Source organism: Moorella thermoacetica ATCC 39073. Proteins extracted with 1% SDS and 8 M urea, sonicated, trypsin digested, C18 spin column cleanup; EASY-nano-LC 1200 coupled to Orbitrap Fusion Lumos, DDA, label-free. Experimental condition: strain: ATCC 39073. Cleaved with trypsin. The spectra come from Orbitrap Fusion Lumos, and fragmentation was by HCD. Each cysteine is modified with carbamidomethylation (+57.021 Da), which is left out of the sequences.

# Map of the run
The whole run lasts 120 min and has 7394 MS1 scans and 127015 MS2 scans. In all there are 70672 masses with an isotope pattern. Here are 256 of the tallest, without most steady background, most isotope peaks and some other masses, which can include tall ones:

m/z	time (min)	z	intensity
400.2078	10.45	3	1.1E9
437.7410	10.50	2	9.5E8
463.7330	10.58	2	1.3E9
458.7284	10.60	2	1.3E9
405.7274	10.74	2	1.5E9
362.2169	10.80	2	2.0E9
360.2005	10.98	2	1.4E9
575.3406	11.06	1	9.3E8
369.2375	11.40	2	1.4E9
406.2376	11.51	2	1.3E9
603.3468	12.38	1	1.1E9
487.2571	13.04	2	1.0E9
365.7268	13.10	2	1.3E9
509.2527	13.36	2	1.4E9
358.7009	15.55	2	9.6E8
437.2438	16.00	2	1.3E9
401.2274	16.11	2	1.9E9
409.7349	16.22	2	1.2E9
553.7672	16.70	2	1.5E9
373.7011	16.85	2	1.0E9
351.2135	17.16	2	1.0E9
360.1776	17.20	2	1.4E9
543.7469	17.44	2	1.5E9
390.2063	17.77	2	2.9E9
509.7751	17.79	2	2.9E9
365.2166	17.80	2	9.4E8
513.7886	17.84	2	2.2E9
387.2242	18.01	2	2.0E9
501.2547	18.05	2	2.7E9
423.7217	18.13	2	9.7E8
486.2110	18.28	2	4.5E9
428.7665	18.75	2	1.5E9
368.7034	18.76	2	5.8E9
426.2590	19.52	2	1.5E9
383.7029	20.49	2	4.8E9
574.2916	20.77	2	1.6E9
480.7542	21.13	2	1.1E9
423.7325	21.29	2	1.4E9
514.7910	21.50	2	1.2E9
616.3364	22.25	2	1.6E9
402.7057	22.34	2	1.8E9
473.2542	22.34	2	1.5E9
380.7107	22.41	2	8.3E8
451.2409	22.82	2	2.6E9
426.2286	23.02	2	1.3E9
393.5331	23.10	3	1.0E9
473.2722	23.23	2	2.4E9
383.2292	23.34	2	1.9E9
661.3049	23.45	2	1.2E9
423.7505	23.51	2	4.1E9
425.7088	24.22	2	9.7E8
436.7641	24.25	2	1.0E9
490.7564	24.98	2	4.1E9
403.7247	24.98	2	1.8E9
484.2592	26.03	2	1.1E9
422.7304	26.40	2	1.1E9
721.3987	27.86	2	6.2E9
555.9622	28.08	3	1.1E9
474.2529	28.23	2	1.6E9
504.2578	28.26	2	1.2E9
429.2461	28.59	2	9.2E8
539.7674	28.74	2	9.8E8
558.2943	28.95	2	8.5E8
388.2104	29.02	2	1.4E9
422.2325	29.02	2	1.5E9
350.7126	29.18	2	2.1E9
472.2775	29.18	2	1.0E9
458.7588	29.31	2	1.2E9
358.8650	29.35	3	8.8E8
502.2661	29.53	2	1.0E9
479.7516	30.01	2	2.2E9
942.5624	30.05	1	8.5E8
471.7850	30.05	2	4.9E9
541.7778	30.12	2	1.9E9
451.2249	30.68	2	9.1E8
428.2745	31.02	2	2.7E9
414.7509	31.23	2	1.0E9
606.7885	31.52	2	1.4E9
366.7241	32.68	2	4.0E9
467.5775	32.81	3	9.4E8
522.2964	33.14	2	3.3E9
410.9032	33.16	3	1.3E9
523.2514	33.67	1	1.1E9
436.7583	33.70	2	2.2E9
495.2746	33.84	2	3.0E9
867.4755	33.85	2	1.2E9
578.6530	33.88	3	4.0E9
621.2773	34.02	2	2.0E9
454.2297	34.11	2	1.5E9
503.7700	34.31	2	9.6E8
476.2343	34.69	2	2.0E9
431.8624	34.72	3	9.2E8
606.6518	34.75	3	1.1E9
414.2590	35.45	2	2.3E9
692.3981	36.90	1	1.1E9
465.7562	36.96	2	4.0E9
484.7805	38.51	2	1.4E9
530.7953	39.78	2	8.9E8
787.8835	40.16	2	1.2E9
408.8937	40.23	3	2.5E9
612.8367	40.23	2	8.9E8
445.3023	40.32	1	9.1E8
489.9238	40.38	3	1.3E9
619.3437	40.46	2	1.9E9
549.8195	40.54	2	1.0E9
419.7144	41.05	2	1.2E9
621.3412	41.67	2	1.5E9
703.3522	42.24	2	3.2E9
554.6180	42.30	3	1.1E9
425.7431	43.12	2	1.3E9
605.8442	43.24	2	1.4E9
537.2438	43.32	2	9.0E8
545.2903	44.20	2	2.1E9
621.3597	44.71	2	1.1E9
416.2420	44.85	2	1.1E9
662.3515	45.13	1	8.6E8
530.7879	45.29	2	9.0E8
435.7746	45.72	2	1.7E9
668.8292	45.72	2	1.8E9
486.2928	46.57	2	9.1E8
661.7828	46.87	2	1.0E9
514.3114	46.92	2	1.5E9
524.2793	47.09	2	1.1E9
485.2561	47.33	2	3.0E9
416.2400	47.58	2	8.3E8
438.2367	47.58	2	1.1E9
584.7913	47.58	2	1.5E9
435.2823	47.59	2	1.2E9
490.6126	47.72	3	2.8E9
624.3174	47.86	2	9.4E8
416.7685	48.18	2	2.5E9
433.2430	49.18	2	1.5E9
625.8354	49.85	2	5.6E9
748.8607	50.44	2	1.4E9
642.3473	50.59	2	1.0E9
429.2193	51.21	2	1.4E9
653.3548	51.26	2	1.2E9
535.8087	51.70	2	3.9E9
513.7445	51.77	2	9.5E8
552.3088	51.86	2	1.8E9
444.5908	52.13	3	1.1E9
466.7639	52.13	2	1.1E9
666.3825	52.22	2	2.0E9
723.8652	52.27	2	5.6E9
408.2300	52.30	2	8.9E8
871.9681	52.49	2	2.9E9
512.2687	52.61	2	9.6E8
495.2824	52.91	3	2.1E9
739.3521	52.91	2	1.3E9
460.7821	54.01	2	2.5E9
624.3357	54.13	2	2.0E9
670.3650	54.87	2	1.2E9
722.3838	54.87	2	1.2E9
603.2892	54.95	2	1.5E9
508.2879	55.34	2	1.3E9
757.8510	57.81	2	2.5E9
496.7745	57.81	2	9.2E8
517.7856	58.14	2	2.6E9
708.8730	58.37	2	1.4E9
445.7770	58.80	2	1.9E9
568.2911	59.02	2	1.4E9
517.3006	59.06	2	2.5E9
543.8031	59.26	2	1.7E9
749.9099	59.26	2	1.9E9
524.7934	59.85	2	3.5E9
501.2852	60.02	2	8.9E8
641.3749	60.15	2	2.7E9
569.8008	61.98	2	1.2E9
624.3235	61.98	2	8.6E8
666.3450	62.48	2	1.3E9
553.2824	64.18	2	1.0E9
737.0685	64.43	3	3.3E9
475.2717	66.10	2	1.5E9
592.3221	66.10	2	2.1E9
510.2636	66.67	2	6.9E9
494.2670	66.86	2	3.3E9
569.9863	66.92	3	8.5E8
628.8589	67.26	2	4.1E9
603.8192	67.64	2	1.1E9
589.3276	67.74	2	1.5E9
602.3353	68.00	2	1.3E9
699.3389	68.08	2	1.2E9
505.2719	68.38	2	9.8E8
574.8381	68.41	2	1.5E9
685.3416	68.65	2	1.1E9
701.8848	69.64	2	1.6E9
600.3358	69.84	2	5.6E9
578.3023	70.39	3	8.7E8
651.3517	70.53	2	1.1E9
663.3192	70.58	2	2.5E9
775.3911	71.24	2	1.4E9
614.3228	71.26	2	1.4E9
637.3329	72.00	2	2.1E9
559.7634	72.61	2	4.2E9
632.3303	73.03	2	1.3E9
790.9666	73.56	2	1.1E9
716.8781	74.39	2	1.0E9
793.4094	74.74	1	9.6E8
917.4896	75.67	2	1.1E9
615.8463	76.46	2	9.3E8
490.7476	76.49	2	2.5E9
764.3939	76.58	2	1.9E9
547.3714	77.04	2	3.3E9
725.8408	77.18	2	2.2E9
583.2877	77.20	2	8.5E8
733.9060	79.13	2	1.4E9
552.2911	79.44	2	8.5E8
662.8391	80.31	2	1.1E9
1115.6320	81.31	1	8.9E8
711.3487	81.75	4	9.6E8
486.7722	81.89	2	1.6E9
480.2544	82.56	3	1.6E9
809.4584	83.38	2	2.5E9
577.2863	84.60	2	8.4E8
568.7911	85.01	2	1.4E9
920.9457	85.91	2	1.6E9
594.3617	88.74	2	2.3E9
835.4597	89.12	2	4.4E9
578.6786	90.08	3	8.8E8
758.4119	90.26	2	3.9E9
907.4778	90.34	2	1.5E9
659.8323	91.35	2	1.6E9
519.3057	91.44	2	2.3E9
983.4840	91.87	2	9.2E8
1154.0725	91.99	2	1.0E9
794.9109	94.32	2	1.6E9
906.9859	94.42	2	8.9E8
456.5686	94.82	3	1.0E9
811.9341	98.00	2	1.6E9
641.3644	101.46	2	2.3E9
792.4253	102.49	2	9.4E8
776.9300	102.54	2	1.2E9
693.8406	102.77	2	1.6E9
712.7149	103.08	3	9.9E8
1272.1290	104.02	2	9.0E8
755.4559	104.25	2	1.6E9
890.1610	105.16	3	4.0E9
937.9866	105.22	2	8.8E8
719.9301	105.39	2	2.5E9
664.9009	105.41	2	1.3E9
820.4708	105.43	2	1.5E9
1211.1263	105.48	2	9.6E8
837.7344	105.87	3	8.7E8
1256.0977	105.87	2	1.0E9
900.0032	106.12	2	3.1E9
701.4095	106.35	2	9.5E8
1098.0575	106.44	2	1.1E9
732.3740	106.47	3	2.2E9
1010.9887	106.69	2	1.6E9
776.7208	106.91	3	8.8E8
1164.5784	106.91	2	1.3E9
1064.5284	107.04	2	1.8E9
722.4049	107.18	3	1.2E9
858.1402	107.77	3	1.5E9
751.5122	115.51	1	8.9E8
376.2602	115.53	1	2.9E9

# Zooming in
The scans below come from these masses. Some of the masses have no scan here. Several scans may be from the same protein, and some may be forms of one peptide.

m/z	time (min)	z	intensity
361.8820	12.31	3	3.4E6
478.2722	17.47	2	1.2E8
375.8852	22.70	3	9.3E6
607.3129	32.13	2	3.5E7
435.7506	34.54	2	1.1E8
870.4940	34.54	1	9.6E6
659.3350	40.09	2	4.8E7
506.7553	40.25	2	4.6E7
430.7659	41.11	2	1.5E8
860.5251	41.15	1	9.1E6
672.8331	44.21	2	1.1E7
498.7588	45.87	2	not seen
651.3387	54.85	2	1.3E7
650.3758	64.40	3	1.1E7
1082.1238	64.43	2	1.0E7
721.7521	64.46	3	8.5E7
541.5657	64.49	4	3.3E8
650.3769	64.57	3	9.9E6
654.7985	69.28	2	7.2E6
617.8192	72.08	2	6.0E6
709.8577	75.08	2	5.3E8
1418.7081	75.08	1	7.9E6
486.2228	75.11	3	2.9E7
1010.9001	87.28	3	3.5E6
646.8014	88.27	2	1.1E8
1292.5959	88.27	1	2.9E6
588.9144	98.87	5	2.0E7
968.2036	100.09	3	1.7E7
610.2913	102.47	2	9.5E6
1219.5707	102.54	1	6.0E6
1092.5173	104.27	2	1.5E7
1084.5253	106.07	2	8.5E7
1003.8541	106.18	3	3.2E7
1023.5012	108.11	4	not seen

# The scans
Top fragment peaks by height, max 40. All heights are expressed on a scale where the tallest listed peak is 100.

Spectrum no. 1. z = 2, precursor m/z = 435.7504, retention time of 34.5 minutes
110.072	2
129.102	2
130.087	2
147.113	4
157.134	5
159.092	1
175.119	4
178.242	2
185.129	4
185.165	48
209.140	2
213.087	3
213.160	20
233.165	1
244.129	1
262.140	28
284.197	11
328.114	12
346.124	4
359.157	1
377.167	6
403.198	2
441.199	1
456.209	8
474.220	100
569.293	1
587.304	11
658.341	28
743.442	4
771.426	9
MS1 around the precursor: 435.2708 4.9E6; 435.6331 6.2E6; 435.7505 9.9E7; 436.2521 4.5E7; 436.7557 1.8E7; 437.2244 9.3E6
Fragment annotation: y1-H2O 129.102, y1-NH3 130.087, y1 147.113, internal LA-CO 157.134, internal LA 185.129, a2 185.165, internal PD 213.087, b2 213.160, y2-H2O 244.129, y2 262.140, b3 284.197, internal PDD 328.114, y3-H2O 359.157, y3 377.167, internal IPDD 441.199, y4-H2O 456.209, y4 474.220, y5-H2O 569.293, y5 587.304, y6 658.341, y7 771.426
Best candidate: VLAIPDDK - almost certain, 99%

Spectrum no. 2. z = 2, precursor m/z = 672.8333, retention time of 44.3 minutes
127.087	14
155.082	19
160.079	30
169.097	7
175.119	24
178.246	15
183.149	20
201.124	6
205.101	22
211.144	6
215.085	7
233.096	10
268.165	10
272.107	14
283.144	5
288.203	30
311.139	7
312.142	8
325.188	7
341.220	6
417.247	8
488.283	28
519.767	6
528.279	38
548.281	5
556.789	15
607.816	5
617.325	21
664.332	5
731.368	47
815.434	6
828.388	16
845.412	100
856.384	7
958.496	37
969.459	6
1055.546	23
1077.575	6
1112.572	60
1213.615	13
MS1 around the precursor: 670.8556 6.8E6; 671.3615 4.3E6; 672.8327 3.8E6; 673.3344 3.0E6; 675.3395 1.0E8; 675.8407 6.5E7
Fragment annotation: internal GP-CO 127.087, internal GP 155.082, y1 175.119, internal PL-CO 183.149, a2 205.101, internal PL 211.144, b2-H2O 215.085, b2 233.096, internal GPL 268.165, b3-H2O 272.107, y2 288.203, internal PLN 325.188, y3 417.247, y4 488.283, y9-NH3^2+ 519.767, y9^2+ 528.279, y10-NH3^2+ 548.281, y10^2+ 556.789, y5 617.325, y6 731.368, y7-NH3 828.388, y7 845.412, y8 958.496, y9 1055.546, y10 1112.572, y11 1213.615
Best candidate: MTGPLNNEAELR - almost certain, 99%

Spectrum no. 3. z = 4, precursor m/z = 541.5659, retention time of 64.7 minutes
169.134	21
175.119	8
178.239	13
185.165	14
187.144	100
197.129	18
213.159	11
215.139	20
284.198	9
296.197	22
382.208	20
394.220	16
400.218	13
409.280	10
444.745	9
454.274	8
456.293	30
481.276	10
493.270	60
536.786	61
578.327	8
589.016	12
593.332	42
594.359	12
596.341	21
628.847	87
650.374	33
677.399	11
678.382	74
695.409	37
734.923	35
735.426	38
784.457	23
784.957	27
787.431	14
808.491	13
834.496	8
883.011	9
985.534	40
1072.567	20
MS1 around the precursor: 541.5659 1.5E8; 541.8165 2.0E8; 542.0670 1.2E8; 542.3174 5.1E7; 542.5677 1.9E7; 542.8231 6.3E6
Fragment annotation: y1 175.119, internal VI-CO 185.165, a2 187.144, b2-H2O 197.129, internal VI 213.159, b2 215.139, internal IVA 284.198, internal PVV 296.197, b5-H2O 382.208, y7^2+ 394.220, b5 400.218, internal PVVI 409.280, y8^2+ 444.745, y4 456.293, y9^2+ 493.270, y10^2+ 536.786, b7-H2O 578.327, y11^2+ 593.332, b7 596.341, y12^2+ 628.847, y6 650.374, b8-H2O 677.399, y13^2+ 678.382, b8 695.409, y14^2+ 734.923, y14^2+ 13C 735.426, y15^2+ 784.457, y15^2+ 13C 784.957, y7 787.431, b9 808.491, y9 985.534, y10 1072.567
Best candidate: TLGGAPVVIVALSPTHGHPALR - almost certain, 99%

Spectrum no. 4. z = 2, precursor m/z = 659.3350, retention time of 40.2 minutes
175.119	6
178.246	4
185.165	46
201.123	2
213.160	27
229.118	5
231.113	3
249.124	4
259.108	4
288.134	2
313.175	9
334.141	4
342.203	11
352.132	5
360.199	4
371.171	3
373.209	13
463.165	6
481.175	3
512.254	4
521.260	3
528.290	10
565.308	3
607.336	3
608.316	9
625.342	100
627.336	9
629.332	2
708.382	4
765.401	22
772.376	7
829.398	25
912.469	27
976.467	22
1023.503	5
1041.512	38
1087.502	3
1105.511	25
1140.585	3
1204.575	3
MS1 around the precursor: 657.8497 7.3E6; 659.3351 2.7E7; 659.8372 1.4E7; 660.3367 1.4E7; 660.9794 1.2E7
Fragment annotation: y1 175.119, a2 185.165, internal VE-CO 201.123, b2 213.160, internal VE 229.118, y6^2+ 313.175, internal EFG 334.141, b3 342.203, internal FGM(+15.99) 352.132, y3 360.199, internal EFGM(+15.99) 481.175, y5 528.290, y6-NH3 608.316, y6 625.342, parent-CH4SO^2+ 627.336, b6-CH4SO 629.332, y7-CH4SO 708.382, y8-CH4SO 765.401, y7 772.376, y8 829.398, y9-CH4SO 912.469, y9 976.467, y10-CH4SO 1041.512, y10-H2O 1087.502, y10 1105.511, y11-CH4SO 1140.585, y11 1204.575
Best candidate: IVEFGM(+15.99)PPAGQR - almost certain, 99%

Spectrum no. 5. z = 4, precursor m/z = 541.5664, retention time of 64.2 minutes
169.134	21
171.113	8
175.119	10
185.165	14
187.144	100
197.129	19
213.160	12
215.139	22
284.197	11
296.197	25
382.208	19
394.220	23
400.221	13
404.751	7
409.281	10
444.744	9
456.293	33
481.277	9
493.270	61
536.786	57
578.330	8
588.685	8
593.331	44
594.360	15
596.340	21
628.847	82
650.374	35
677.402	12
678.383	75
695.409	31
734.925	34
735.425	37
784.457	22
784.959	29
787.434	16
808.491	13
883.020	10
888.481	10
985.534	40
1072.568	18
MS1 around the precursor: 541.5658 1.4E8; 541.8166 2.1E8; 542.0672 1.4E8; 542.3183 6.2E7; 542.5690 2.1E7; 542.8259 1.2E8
The same precursor as scan 3 and at about the same time. The peaks in common include scan 3's y9^2+, y10, y10^2+, y11^2+, y12^2+, y13^2+, y14^2+ and y15^2+.
Fragment annotation: internal LG 171.113, y1 175.119, internal VI-CO 185.165, a2 187.144, b2-H2O 197.129, internal VI 213.160, b2 215.139, internal IVA 284.197, internal PVV 296.197, b5-H2O 382.208, y7^2+ 394.220, b5 400.221, internal PVVI 409.281, y8^2+ 444.744, y4 456.293, y9^2+ 493.270, y10^2+ 536.786, b7-H2O 578.330, y17^3+ 588.685, y11^2+ 593.331, b7 596.340, y12^2+ 628.847, y6 650.374, b8-H2O 677.402, y13^2+ 678.383, b8 695.409, y14^2+ 734.925, y14^2+ 13C 735.425, y15^2+ 784.457, y15^2+ 13C 784.959, y7 787.434, b9 808.491, y8 888.481, y9 985.534, y10 1072.568
Best candidate: TLGGAPVVIVALSPTHGHPALR - almost certain, 99%

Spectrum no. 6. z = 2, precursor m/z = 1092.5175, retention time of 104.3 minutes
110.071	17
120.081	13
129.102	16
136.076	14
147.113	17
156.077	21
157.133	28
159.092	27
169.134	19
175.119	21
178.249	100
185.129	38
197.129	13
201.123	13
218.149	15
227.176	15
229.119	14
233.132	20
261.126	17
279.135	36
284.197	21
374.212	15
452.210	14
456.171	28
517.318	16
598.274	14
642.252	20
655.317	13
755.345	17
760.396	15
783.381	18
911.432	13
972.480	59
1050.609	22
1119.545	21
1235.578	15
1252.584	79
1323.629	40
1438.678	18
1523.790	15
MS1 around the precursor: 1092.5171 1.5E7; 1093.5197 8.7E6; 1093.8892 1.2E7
Fragment annotation: immonium H 110.071, y1 156.077, immonium W 159.092, b2 227.176, y4 598.274, internal PSGLNW 655.317, y10 1252.584, y11 1323.629
Best candidate: ILEM(+15.99)ATWAPSGLNWQQWH - more likely than not, 80%

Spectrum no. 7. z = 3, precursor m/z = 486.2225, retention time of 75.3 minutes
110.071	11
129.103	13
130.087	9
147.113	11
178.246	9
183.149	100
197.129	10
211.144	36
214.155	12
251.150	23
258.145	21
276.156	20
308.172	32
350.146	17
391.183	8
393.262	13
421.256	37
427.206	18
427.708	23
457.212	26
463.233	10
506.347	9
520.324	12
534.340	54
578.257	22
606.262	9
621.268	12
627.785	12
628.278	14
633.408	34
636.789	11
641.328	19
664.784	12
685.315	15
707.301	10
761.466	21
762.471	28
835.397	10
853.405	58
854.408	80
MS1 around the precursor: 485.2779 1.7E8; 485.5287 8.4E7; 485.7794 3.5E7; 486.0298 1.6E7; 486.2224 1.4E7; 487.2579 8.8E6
Fragment annotation: y1-H2O 129.103, y1-NH3 130.087, y1 147.113, y11^3+ 457.212, y10-H2O^2+ 627.785, y10-NH3^2+ 628.278, y10^2+ 636.789, y11^2+ 685.315
Best candidate: SPQQEGFLQWAK plus a calcium ion in place of two protons (+37.947 Da), site not determined - about even, 40%

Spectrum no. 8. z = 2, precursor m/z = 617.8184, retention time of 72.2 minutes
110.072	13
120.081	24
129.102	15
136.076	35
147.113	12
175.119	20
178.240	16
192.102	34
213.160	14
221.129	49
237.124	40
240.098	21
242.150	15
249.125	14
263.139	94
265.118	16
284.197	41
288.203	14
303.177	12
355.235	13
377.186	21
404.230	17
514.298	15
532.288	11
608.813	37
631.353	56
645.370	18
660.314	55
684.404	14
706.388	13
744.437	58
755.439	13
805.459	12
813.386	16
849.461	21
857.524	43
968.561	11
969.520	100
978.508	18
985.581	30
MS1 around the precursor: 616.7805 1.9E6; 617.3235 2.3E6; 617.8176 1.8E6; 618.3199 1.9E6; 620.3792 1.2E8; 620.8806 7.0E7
Fragment annotation: immonium F 120.081, y1-H2O 129.102, y1 147.113, b2-NH3 240.098, y3 404.230, y4 532.288, parent-H2O^2+ 608.813, y5 645.370, b7-H2O 813.386, y7 849.461, y8 978.508
Best candidate: QQEGFLQWAK - almost certain, 99%

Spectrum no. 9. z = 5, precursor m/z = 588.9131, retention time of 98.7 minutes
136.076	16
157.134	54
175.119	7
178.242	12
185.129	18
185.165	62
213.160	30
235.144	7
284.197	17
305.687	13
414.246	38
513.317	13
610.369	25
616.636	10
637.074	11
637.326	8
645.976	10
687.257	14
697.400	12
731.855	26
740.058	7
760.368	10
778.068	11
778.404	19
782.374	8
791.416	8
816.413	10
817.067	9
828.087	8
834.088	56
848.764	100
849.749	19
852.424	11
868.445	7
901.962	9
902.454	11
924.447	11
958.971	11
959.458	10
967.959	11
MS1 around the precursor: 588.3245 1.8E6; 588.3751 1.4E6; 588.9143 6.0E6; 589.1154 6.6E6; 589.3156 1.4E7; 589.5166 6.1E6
Fragment annotation: immonium Y 136.076, internal LA-CO 157.134, y1 175.119, internal LA 185.129, a2 185.165, b2 213.160, b3 284.197, y6^2+ 305.687, y4 414.246, y5 513.317, y6 610.369, y7 697.400, y14^2+ 731.855, y22^3+ 778.068, y22^3+ 13C 778.404, y15^2+ 782.374, y23^3+ 816.413, y24^3+ 848.764
Best candidate: VLAIPDDKEIVAITPLGYPAESPVAAPR, carrying a calcium ion in place of two protons (+37.947 Da) at an undetermined site - about even, 40%

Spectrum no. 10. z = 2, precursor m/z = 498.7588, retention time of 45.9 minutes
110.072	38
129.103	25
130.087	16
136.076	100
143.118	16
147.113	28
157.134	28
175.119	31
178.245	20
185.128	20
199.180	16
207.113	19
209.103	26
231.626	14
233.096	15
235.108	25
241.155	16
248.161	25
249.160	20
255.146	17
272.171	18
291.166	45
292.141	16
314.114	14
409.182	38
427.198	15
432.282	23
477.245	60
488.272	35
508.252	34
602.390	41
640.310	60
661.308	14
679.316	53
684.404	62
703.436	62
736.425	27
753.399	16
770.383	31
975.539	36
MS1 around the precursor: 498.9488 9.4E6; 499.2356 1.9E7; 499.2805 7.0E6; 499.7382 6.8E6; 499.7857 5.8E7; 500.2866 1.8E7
Fragment annotation: y1-H2O 129.103, y1-NH3 130.087, immonium Y 136.076, y1 147.113, a2 233.096, y6 736.425
Best candidate: MELYEAIK - highly likely, 85%; MERNYRK - less likely, 5%
Probably mixed in: HAAEVNGLTGIALTK [z=3] - b2 209.103, y2 248.161, b4 409.182, y4 432.282, b5 508.252, y6 602.390, b7 679.316, y7 703.436

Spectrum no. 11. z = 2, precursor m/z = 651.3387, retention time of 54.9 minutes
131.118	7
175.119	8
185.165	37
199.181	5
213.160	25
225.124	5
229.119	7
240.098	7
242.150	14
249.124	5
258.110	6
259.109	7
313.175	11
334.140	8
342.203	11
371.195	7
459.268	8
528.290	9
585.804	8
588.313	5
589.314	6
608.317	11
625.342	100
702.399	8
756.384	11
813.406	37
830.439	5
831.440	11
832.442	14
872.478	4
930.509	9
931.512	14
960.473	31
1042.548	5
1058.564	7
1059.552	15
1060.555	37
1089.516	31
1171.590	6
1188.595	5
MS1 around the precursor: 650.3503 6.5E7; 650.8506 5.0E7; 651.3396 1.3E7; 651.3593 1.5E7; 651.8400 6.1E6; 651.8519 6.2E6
Against scan 4, the neutral mass is about 15.99 Da lighter. The peaks in common include that scan's b2, b3, y1, y5, y6 and y6^2+. Moved by the same mass: scan 4's y7 to 756.384, y8 to 813.406, y9 to 960.473, y10 to 1089.516, y11 to 1188.595.
Fragment annotation: y1 175.119, a2 185.165, b2 213.160, internal VE 229.119, y6^2+ 313.175, internal EFG 334.140, b3 342.203, y5 528.290, y6-NH3 608.317, y6 625.342, y7 756.384, y8 813.406, y9 960.473, y10 1089.516, y11 1188.595
Best candidate: IVEFGMPPAGQR - almost certain, 99%
Probably mixed in: IQEVEIEGLNR [z=2] - b2 242.150, b3 371.195, y4 459.268, y5 588.313, y7 830.439

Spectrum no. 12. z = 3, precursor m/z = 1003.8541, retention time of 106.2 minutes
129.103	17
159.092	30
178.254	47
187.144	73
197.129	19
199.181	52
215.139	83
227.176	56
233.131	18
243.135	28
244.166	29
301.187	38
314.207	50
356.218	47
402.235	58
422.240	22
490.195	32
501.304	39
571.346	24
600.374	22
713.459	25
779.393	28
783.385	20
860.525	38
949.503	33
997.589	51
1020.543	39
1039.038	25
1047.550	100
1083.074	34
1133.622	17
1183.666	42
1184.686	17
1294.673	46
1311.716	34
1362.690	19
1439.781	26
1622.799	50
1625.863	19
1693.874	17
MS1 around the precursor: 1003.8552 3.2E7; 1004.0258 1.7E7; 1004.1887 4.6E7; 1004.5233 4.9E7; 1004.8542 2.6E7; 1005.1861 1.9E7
Fragment annotation: y1-H2O 129.103, immonium W 159.092, a2 199.181, internal LE-CO 215.139, b2 227.176, internal LE 243.135, y2 244.166, y3 301.187, b3 356.218, y4 402.235, y5 501.304, y6 600.374, y7 713.459, y8 860.525, y9 997.589, y18-NH3^2+ 1039.038, y18^2+ 1047.550, y19^2+ 1083.074, y10 1183.666, y11 1311.716, y12 1439.781, y13 1625.863
Best candidate: ILEMATWAPSGLNWQQWHFLVVTGPK - almost certain, 99%

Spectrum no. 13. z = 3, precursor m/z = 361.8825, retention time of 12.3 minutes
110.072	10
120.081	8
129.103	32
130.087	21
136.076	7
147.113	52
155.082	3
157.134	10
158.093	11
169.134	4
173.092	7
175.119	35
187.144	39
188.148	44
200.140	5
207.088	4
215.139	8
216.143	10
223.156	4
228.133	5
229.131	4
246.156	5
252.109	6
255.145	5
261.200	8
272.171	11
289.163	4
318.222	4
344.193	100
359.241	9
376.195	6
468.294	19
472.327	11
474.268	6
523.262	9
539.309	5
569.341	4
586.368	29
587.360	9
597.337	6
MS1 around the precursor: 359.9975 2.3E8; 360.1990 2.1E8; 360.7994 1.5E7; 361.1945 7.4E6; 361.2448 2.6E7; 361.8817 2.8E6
Fragment annotation: immonium F 120.081, y1-NH3 158.093, y1 175.119, y2-NH3 255.145, y2 272.171, y4 468.294
Best candidate: KFKPDPVPR - highly likely, 90%

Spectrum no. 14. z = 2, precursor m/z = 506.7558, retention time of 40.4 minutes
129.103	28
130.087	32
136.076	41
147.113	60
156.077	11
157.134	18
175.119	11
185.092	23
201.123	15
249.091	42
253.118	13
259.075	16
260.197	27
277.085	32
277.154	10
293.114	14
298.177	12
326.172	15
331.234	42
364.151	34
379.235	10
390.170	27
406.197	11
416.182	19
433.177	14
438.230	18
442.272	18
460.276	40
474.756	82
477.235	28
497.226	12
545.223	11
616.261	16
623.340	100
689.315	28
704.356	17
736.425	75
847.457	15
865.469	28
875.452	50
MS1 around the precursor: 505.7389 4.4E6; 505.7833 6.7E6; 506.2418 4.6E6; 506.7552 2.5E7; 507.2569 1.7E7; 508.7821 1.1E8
Fragment annotation: y1-H2O 129.103, y1-NH3 130.087, immonium Y 136.076, y1 147.113, a2 249.091, b2-H2O 259.075, y2 260.197, b2 277.085, internal LY 277.154, internal YE 293.114, b3-CH4SO 326.172, y3 331.234, internal YEA 364.151, b3 390.170, internal ELY 406.197, y4 460.276, parent-CH4SO^2+ 474.756, internal LYEA 477.235, y5 623.340, b6-CH4SO 689.315, y6 736.425, y7-H2O 847.457, y7 865.469
Best candidate: M(+15.99)ELYEAIK - almost certain, 99%

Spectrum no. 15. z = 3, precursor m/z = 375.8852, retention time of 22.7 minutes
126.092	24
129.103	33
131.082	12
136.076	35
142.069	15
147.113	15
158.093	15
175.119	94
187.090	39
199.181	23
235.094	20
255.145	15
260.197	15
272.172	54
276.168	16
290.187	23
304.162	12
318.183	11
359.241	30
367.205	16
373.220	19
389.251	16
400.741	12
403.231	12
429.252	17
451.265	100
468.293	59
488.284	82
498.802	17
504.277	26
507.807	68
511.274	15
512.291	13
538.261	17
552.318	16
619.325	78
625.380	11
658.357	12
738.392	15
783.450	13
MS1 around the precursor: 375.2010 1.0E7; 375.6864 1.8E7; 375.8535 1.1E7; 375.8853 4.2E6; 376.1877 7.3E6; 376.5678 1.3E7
Compared with scan 13, this peptide measures about 42.01 Da heavier. Recurring here: that scan's y1, y2 and y4.
Fragment annotation: immonium K(ac)-NH3 126.092, y1-NH3 158.093, y1 175.119, y2-NH3 255.145, y2 272.172, b2 276.168, b3-NH3 429.252, y4-NH3 451.265, y4 468.293, b5 658.357
Best candidate: KFK(+42.01)PDPVPR - about even, 50%; K(+42.01)FKPDPVPR - less likely, 35%

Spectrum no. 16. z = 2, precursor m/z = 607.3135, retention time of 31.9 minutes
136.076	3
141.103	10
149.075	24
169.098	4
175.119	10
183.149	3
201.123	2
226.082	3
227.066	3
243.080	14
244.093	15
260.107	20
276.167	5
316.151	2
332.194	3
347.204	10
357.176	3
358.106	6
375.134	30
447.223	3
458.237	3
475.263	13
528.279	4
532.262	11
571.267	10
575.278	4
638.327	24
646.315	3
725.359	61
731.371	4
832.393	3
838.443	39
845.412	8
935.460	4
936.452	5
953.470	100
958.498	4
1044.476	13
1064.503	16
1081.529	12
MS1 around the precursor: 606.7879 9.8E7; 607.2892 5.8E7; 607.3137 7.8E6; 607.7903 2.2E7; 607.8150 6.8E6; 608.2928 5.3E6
Relative to scan 2, the neutral mass is about 131.04 Da lighter. Shared peaks include that scan's y1, y6, y7, y8 and y9^2+.
Fragment annotation: y1 175.119, y9^2+ 528.279, y6 731.371, y7 845.412, y8 958.498
Best candidate: TGPLNNEAELR - highly likely, 90%

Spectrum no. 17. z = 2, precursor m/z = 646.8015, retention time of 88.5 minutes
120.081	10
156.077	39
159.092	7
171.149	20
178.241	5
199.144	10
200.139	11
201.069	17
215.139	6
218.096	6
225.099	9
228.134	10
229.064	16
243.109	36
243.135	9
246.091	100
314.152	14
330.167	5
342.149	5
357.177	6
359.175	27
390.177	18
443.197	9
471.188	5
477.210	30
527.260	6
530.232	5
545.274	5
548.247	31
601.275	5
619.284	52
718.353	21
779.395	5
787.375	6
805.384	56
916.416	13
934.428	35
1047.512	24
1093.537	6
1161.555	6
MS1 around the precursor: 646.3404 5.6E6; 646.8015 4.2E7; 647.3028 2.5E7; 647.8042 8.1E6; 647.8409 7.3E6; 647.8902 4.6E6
Fragment annotation: immonium F 120.081, y1 156.077, internal NL-CO 200.139, internal LE-CO 215.139, a2 218.096, y2-H2O 225.099, internal NL 228.134, b2-NH3 229.064, y2 243.109, internal LE 243.135, b2 246.091, internal LES 330.167, b3-NH3 342.149, internal NLE 357.177, b3 359.175, y3 390.177, b4-NH3 471.188, y4 477.210, y5-H2O 530.232, y5 548.247, y6-H2O 601.275, y6 619.284, y7 718.353, y8-H2O 787.375, y8 805.384, y9-H2O 916.416, y9 934.428, y10 1047.512, y11 1161.555
Best candidate: MNLESVAASFSH - almost certain, 99%

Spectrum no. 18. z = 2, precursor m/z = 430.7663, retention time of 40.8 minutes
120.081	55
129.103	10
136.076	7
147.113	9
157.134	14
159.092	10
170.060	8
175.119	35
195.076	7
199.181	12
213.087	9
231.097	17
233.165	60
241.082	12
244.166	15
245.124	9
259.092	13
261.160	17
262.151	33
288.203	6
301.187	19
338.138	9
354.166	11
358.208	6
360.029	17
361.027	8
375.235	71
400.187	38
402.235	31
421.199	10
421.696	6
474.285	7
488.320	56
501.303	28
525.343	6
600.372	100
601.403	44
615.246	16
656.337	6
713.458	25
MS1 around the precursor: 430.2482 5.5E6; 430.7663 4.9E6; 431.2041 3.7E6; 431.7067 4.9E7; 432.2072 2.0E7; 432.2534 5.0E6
Compared with scan 12, this peptide measures about 2149.02 Da lighter. Recurring here: that scan's y2, y3, y4, y5, y6 and y7.
Fragment annotation: immonium F 120.081, y1-H2O 129.103, y1 147.113, a2 233.165, y2 244.166, b2 261.160, y3 301.187, y4 402.235, y5 501.303, y6 600.372, y7 713.458
Best candidate: FLVVTGPK - almost certain, 99%

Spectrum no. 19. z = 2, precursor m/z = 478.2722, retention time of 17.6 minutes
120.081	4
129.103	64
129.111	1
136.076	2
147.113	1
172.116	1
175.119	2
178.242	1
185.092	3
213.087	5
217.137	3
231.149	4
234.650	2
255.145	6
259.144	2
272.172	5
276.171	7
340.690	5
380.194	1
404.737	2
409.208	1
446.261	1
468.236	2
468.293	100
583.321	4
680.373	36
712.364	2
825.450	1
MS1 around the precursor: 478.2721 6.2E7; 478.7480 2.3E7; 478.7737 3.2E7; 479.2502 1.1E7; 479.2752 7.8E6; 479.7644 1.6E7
Relative to scan 13, the neutral mass is about 128.10 Da lighter. Recurring here: that scan's y1, y2 and y4.
Fragment annotation: immonium F 120.081, y1 175.119, internal PD-CO 185.092, internal PD 213.087, y4^2+ 234.650, y2-NH3 255.145, b2-NH3 259.144, y2 272.172, b2 276.171, y6^2+ 340.690, y7^2+ 404.737, internal PDPV 409.208, y4 468.293, y5 583.321, y6 680.373
Best candidate: FKPDPVPR - almost certain, 99%

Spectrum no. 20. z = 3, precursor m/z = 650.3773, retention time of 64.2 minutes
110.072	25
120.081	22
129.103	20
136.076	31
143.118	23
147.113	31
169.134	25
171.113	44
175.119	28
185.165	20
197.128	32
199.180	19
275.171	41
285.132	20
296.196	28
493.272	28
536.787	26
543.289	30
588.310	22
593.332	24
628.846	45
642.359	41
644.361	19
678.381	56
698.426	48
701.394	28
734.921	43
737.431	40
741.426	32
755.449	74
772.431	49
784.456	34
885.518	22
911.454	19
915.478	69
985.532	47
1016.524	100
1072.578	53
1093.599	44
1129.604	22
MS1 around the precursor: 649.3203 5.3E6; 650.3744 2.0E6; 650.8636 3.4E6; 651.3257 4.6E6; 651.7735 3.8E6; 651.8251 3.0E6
Relative to scan 3, this peptide measures about 214.12 Da lighter. Shared peaks include that scan's y9, y9^2+, y10^2+, y11^2+, y12^2+, y13^2+, y14^2+ and y15^2+.
Fragment annotation: immonium H 110.072, y1 175.119, internal PVV 296.196, y9^2+ 493.272, y10^2+ 536.787, y11^2+ 593.332, y12^2+ 628.846, y13^2+ 678.381, y14^2+ 734.921, y15^2+ 784.456, y9 985.532
Best candidate: GGAPVVIVALSPTHGHPALR - highly likely, 90%

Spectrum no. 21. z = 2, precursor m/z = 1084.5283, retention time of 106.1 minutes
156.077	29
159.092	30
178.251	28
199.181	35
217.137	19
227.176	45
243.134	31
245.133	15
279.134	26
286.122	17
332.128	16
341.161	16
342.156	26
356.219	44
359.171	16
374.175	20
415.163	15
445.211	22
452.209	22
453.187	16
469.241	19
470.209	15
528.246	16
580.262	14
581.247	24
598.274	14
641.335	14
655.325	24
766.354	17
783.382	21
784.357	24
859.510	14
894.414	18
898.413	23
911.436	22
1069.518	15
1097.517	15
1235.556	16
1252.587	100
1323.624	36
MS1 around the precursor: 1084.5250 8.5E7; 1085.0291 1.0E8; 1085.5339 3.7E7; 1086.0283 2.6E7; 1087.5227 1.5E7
Against scan 12, this peptide measures about 841.50 Da lighter. The peaks in common include that scan's b2 and b3. Shifted by that mass: that scan's y12 to 598.274 (y4 here), y13 to 784.357 (y5 here).
Fragment annotation: y1 156.077, immonium W 159.092, a2 199.181, b2 227.176, internal LE 243.134, internal EMA 332.128, internal ATW-H2O 341.161, y2 342.156, b3 356.219, internal ATW 359.171, internal LEM 374.175, internal LEMA 445.211, y3-NH3 453.187, internal PSGLN 469.241, y4-H2O 580.262, y4-NH3 581.247, y4 598.274, b6-H2O 641.335, internal PSGLNW 655.325, y5 784.357, y10-NH3 1235.556, y10 1252.587, y11 1323.624
Best candidate: ILEMATWAPSGLNWQQWH - almost certain, 99%

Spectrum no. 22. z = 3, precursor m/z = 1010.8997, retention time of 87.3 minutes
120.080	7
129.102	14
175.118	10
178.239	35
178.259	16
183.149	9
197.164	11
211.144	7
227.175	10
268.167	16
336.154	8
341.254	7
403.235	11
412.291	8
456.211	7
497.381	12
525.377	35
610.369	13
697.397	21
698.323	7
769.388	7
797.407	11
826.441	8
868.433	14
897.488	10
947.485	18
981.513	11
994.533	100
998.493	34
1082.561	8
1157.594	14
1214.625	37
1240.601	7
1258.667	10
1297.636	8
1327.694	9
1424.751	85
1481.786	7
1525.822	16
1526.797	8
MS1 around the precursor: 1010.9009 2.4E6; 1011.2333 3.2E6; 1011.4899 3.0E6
Fragment annotation: y1 175.118, b2-NH3 211.144, internal PLG 268.167, b3 341.254, b4 412.291, internal PDDK 456.211, a5 497.381, b5 525.377, y6 610.369, y7 697.397, y8 826.441, y9 897.488, y10 994.533, y11 1157.594, y12 1214.625, y13 1327.694, y14 1424.751, y15 1525.822
Best candidate: KVLAIPDDKEIVAITPLGYPAESPVAAPR - almost certain, 99%

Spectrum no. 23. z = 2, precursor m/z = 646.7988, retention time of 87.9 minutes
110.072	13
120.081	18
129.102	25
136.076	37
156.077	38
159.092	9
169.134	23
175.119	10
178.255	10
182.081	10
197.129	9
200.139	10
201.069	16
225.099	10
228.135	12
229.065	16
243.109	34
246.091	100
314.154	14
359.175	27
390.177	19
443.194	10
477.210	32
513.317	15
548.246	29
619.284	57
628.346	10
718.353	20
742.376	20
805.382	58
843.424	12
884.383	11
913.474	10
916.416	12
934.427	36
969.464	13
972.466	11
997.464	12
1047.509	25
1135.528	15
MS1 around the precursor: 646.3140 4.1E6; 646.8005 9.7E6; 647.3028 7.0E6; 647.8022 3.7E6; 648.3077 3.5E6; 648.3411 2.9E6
Same precursor as scan 17. Shared peaks include scan 17's y3, y4, y5, y6, y7, y8, y9 and y10.
Fragment annotation: immonium H 110.072, immonium F 120.081, y1 156.077, internal NL-CO 200.139, y2-H2O 225.099, internal NL 228.135, b2-NH3 229.065, y2 243.109, b2 246.091, b3 359.175, y3 390.177, y4 477.210, y5 548.246, y6 619.284, y7 718.353, y8 805.382, y9-H2O 916.416, y9 934.427, y10 1047.509
Best candidate: MNLESVAASFSH - almost certain, 99%

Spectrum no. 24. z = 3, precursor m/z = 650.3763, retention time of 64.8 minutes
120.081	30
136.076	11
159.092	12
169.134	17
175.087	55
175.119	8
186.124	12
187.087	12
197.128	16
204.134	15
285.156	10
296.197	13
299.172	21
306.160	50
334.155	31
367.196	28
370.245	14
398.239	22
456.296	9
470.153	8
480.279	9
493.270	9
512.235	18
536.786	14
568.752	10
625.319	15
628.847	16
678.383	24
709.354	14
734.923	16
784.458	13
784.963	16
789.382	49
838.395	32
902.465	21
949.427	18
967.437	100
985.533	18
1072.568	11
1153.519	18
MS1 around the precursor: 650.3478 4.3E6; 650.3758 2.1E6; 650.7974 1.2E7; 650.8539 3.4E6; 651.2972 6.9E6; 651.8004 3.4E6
The same precursor as scan 20. Recurring here: scan 20's y1, y9, y9^2+, y10^2+, y12^2+, y13^2+, y14^2+ and y15^2+.
Fragment annotation: y1 175.119, y4 456.296, y9^2+ 493.270, y10^2+ 536.786, y12^2+ 628.847, y13^2+ 678.383, y14^2+ 734.923, y15^2+ 784.458, y15^2+ 13C 784.963, y9 985.533, y10 1072.568
Best candidate: GGAPVVIVALSPTHGHPALR - highly likely, 90%

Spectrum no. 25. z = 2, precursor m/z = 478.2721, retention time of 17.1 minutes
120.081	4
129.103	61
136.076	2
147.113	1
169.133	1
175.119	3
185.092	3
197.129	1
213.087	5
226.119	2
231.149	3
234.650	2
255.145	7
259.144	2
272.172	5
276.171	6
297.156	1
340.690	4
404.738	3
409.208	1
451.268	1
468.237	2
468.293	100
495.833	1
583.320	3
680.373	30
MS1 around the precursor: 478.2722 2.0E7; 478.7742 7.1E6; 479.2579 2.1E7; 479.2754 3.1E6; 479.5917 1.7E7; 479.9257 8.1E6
The same precursor as scan 19 and at about the same time. Shared peaks include that scan's y1, y2, y4, y4^2+, y5, y6, y6^2+ and y7^2+.
Fragment annotation: immonium F 120.081, internal PV-CO 169.133, y1 175.119, internal PD-CO 185.092, internal PV 197.129, internal PD 213.087, y4^2+ 234.650, y2-NH3 255.145, b2-NH3 259.144, y2 272.172, b2 276.171, y6^2+ 340.690, y7^2+ 404.738, internal PDPV 409.208, y4-NH3 451.268, y4 468.293, y5 583.320, y6 680.373
Best candidate: FKPDPVPR - almost certain, 99%

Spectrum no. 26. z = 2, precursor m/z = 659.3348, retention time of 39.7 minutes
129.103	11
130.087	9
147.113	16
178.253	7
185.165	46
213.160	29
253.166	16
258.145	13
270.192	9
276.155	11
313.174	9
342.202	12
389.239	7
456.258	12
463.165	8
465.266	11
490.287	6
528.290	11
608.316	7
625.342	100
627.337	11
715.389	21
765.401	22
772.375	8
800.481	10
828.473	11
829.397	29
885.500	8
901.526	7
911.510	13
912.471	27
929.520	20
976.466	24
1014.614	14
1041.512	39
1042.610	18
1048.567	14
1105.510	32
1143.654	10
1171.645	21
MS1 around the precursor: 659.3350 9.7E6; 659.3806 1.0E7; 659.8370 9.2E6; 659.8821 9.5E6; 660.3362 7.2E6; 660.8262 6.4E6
The same precursor as scan 4 and at about the same time. The peaks in common include scan 4's b3, y5, y6, y6^2+, y7, y8, y9 and y10.
Fragment annotation: a2 185.165, b2 213.160, y6^2+ 313.174, b3 342.202, y5 528.290, y6-NH3 608.316, y6 625.342, parent-CH4SO^2+ 627.337, y8-CH4SO 765.401, y7 772.375, y8 829.397, y9-CH4SO 912.471, y9 976.466, y10-CH4SO 1041.512, y10 1105.510
Best candidate: IVEFGM(+15.99)PPAGQR - almost certain, 99%

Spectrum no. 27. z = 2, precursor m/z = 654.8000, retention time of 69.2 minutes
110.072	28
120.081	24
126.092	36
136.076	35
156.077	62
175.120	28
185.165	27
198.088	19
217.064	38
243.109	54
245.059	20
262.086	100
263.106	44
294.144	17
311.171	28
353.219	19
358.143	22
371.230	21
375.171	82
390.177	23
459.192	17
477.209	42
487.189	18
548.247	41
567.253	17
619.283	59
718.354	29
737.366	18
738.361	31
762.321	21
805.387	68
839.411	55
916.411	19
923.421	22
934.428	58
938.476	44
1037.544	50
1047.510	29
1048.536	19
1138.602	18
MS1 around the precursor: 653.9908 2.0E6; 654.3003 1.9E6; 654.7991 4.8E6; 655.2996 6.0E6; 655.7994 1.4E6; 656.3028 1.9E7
Against scan 17, this peptide measures about 16.00 Da heavier. The peaks in common include scan 17's y3, y4, y5, y6, y7, y8, y9 and y10. Moved by the same mass: scan 17's b2 to 262.086, b3 to 375.171.
Fragment annotation: immonium H 110.072, immonium F 120.081, y1 156.077, b2-CH4SO 198.088, y2 243.109, b2-NH3 245.059, b2 262.086, b3-CH4SO 311.171, b3-NH3 358.143, b3 375.171, y3 390.177, y4 477.209, b4-NH3 487.189, y5 548.247, y6 619.283, y7 718.354, y8 805.387, y9-H2O 916.411, y9 934.428, y10 1047.510
Best candidate: M(+15.99)NLESVAASFSH - almost certain, 99%

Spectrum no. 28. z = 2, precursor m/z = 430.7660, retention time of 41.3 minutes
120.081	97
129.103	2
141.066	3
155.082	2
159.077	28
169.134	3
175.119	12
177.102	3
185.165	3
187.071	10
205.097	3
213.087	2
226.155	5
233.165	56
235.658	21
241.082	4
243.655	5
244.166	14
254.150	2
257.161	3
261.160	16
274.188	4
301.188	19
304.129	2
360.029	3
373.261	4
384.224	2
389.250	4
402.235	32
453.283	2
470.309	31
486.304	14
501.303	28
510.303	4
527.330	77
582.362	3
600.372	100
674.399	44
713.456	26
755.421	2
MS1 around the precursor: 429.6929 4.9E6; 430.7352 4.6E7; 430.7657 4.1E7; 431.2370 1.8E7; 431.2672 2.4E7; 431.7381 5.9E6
Same precursor as scan 18. Recurring here: that scan's b2, y2, y3, y4, y5, y6 and y7.
Fragment annotation: immonium F 120.081, y1-H2O 129.103, internal TG-H2O 141.066, internal GP 155.082, internal TG 159.077, y2-H2O 226.155, a2 233.165, y2 244.166, b2 261.160, y3 301.188, y4-H2O 384.224, y4 402.235, y5 501.303, y6-H2O 582.362, y6 600.372, y7 713.456
Best candidate: FLVVTGPK - almost certain, 99%

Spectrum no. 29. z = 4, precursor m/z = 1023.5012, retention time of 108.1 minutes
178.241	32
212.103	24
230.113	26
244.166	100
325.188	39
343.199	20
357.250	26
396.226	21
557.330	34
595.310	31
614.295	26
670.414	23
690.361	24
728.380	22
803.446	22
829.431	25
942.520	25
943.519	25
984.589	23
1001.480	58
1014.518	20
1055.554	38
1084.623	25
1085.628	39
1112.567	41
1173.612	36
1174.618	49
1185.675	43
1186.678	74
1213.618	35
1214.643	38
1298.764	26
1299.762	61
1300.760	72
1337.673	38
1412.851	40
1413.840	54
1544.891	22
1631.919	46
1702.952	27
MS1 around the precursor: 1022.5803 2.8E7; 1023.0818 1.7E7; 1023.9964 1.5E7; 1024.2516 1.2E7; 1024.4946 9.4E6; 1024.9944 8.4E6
Against scan 2, the neutral mass is about 2746.32 Da heavier. Shared peaks include scan 2's y9, y10 and y11.
Fragment annotation: y18-NH3^2+ 1001.480, y28^3+ 1014.518, y9 1055.554, y10 1112.567, y11 1213.618
Best candidate: MNLESVAASFSHLLLAATSEGLGTCWMTGPLNNEAELR - about even, 60%

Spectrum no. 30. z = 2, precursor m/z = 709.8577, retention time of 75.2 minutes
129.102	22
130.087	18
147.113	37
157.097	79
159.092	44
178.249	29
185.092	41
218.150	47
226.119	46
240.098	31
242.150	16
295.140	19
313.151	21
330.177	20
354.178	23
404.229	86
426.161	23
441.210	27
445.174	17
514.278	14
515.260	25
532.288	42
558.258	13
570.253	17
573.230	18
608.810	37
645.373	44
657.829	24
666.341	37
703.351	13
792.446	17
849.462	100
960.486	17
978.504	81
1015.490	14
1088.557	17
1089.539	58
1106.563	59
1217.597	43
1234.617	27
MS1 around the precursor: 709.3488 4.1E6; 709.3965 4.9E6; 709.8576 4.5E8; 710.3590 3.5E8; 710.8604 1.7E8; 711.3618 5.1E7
Against scan 8, the neutral mass is about 184.08 Da heavier. The peaks in common include scan 8's y1, y3, y4, y5, y7 and y8.
Fragment annotation: y1-H2O 129.102, y1-NH3 130.087, y1 147.113, a2 157.097, immonium W 159.092, b2 185.092, y2 218.150, internal PQ 226.119, internal LQ 242.150, b3-H2O 295.140, b3 313.151, internal PQQ 354.178, y3 404.229, b4 441.210, y4-H2O 514.278, y4-NH3 515.260, y4 532.288, b5 570.253, y10-H2O^2+ 608.810, y5 645.373, y11-NH3^2+ 657.829, y11^2+ 666.341, y6 792.446, y7 849.462, y8-H2O 960.486, y8 978.504, b9 1015.490, y9-H2O 1088.557, y9-NH3 1089.539, y9 1106.563, y10-NH3 1217.597, y10 1234.617
Best candidate: SPQQEGFLQWAK - almost certain, 99%

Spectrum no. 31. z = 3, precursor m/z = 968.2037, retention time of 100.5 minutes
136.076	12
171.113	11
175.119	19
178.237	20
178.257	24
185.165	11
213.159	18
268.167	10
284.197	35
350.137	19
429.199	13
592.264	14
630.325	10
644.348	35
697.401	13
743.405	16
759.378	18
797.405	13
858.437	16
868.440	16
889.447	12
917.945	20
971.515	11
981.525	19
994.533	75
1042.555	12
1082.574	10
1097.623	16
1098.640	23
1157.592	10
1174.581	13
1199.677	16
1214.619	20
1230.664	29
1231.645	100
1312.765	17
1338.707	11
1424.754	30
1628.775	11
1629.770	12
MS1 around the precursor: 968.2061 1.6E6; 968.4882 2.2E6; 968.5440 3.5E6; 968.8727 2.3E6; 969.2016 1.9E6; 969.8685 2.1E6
Compared with scan 22, this peptide measures about 128.09 Da lighter. The peaks in common include that scan's y1, y7, y10, y11, y12 and y14. Moved by the same mass: that scan's b3 to 213.159 (b2 here), b4 to 284.197 (b3 here).
Fragment annotation: immonium Y 136.076, y1 175.119, a2 185.165, b2 213.159, internal PLG 268.167, b3 284.197, y7 697.401, b9 981.525, y10 994.533, y11 1157.592, y12 1214.619, y14 1424.754
Best candidate: VLAIPDDKEIVAITPLGYPAESPVAAPR - highly likely, 90%

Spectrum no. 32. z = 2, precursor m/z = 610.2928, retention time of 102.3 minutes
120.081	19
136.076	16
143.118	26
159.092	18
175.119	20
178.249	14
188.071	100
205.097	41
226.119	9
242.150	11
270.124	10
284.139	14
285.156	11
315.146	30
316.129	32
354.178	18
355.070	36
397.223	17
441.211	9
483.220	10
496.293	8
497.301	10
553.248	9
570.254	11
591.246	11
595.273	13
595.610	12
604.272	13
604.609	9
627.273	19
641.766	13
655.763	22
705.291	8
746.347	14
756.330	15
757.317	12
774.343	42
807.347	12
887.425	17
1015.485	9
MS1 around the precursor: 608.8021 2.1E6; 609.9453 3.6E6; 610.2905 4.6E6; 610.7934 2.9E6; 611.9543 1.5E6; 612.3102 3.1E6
Against scan 30, this peptide measures about 199.13 Da lighter. The peaks in common include scan 30's b4, b5 and b9. Moved by the same mass: that scan's y3 to 205.097 (y1 here).
Fragment annotation: immonium F 120.081, immonium W 159.092, y1 205.097, a3 285.156, y2-H2O 315.146, y2-NH3 316.129, internal PQQ 354.178, b4 441.211, internal PQQE 483.220, b5 570.254, b6 627.273, a7 746.347, b7-H2O 756.330, b7-NH3 757.317, b7 774.343, b8 887.425, b9 1015.485
Best candidate: SPQQEGFLQW - almost certain, 99%

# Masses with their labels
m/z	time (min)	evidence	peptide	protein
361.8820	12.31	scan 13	KFKPDPVPR	Nitroreductase (Q2RHF5)
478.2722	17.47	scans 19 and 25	FKPDPVPR	Nitroreductase (Q2RHF5)
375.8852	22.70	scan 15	KFK(+42.01)PDPVPR (site uncertain)	Nitroreductase (Q2RHF5)
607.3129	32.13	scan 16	TGPLNNEAELR	Nitroreductase (Q2RHF5)
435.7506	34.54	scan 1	VLAIPDDK	Nitroreductase (Q2RHF5)
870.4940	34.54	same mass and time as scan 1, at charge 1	VLAIPDDK	Nitroreductase (Q2RHF5)
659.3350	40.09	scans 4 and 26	IVEFGM(+15.99)PPAGQR	Nitroreductase (Q2RHF5)
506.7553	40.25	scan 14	M(+15.99)ELYEAIK	Nitroreductase (Q2RHF5)
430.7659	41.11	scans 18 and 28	FLVVTGPK	Nitroreductase (Q2RHF5)
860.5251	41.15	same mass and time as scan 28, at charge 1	FLVVTGPK	Nitroreductase (Q2RHF5)
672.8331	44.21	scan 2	MTGPLNNEAELR	Nitroreductase (Q2RHF5)
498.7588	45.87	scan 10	MELYEAIK	Nitroreductase (Q2RHF5)
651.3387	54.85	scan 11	IVEFGMPPAGQR	Nitroreductase (Q2RHF5)
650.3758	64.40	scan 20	GGAPVVIVALSPTHGHPALR	Nitroreductase (Q2RHF5)
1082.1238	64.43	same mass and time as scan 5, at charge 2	TLGGAPVVIVALSPTHGHPALR	Nitroreductase (Q2RHF5)
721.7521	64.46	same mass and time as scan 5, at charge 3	TLGGAPVVIVALSPTHGHPALR	Nitroreductase (Q2RHF5)
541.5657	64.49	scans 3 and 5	TLGGAPVVIVALSPTHGHPALR	Nitroreductase (Q2RHF5)
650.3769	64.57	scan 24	GGAPVVIVALSPTHGHPALR	Nitroreductase (Q2RHF5)
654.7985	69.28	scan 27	M(+15.99)NLESVAASFSH	Nitroreductase (Q2RHF5)
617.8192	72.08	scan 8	QQEGFLQWAK	Nitroreductase (Q2RHF5)
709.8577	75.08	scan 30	SPQQEGFLQWAK	Nitroreductase (Q2RHF5)
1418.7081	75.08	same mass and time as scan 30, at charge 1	SPQQEGFLQWAK	Nitroreductase (Q2RHF5)
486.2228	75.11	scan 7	SPQQEGFLQWAK plus a calcium ion in place of two protons (+37.947 Da), site not determined (only a guess)	Nitroreductase (Q2RHF5), if the peptide is right
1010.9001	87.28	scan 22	KVLAIPDDKEIVAITPLGYPAESPVAAPR	Nitroreductase (Q2RHF5)
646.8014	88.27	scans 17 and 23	MNLESVAASFSH	Nitroreductase (Q2RHF5)
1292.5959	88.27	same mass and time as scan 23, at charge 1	MNLESVAASFSH	Nitroreductase (Q2RHF5)
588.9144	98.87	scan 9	VLAIPDDKEIVAITPLGYPAESPVAAPR and a calcium ion in place of two protons (+37.947 Da), position not fixed by the fragments (only a guess)	Nitroreductase (Q2RHF5), if the peptide is right
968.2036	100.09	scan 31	VLAIPDDKEIVAITPLGYPAESPVAAPR	Nitroreductase (Q2RHF5)
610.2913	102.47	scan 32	SPQQEGFLQW	Nitroreductase (Q2RHF5)
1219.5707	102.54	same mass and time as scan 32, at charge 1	SPQQEGFLQW	Nitroreductase (Q2RHF5)
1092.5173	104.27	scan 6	ILEM(+15.99)ATWAPSGLNWQQWH (uncertain)	Nitroreductase (Q2RHF5), if the peptide is right
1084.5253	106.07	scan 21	ILEMATWAPSGLNWQQWH	Nitroreductase (Q2RHF5)
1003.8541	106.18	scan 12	ILEMATWAPSGLNWQQWHFLVVTGPK	Nitroreductase (Q2RHF5)
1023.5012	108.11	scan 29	MNLESVAASFSHLLLAATSEGLGTCWMTGPLNNEAELR (uncertain)	Nitroreductase (Q2RHF5), if the peptide is right

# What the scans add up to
- Scans 1, 2, 3, 4, 5, 8, 10, 11, 12, 13, 14, 15, 16, 17, 18, 19, 20, 21, 22, 23, 24, 25, 26, 27, 28, 30, 31 and 32: 18 peptides of Nitroreductase (Moth_1834, Q2RHF5). These scans cover residues 1-8, 15-23, 29-54, 65-110, 112-123 and 138-178 of its 190 residues. Scans 6, 7, 9 and 29 may belong here too.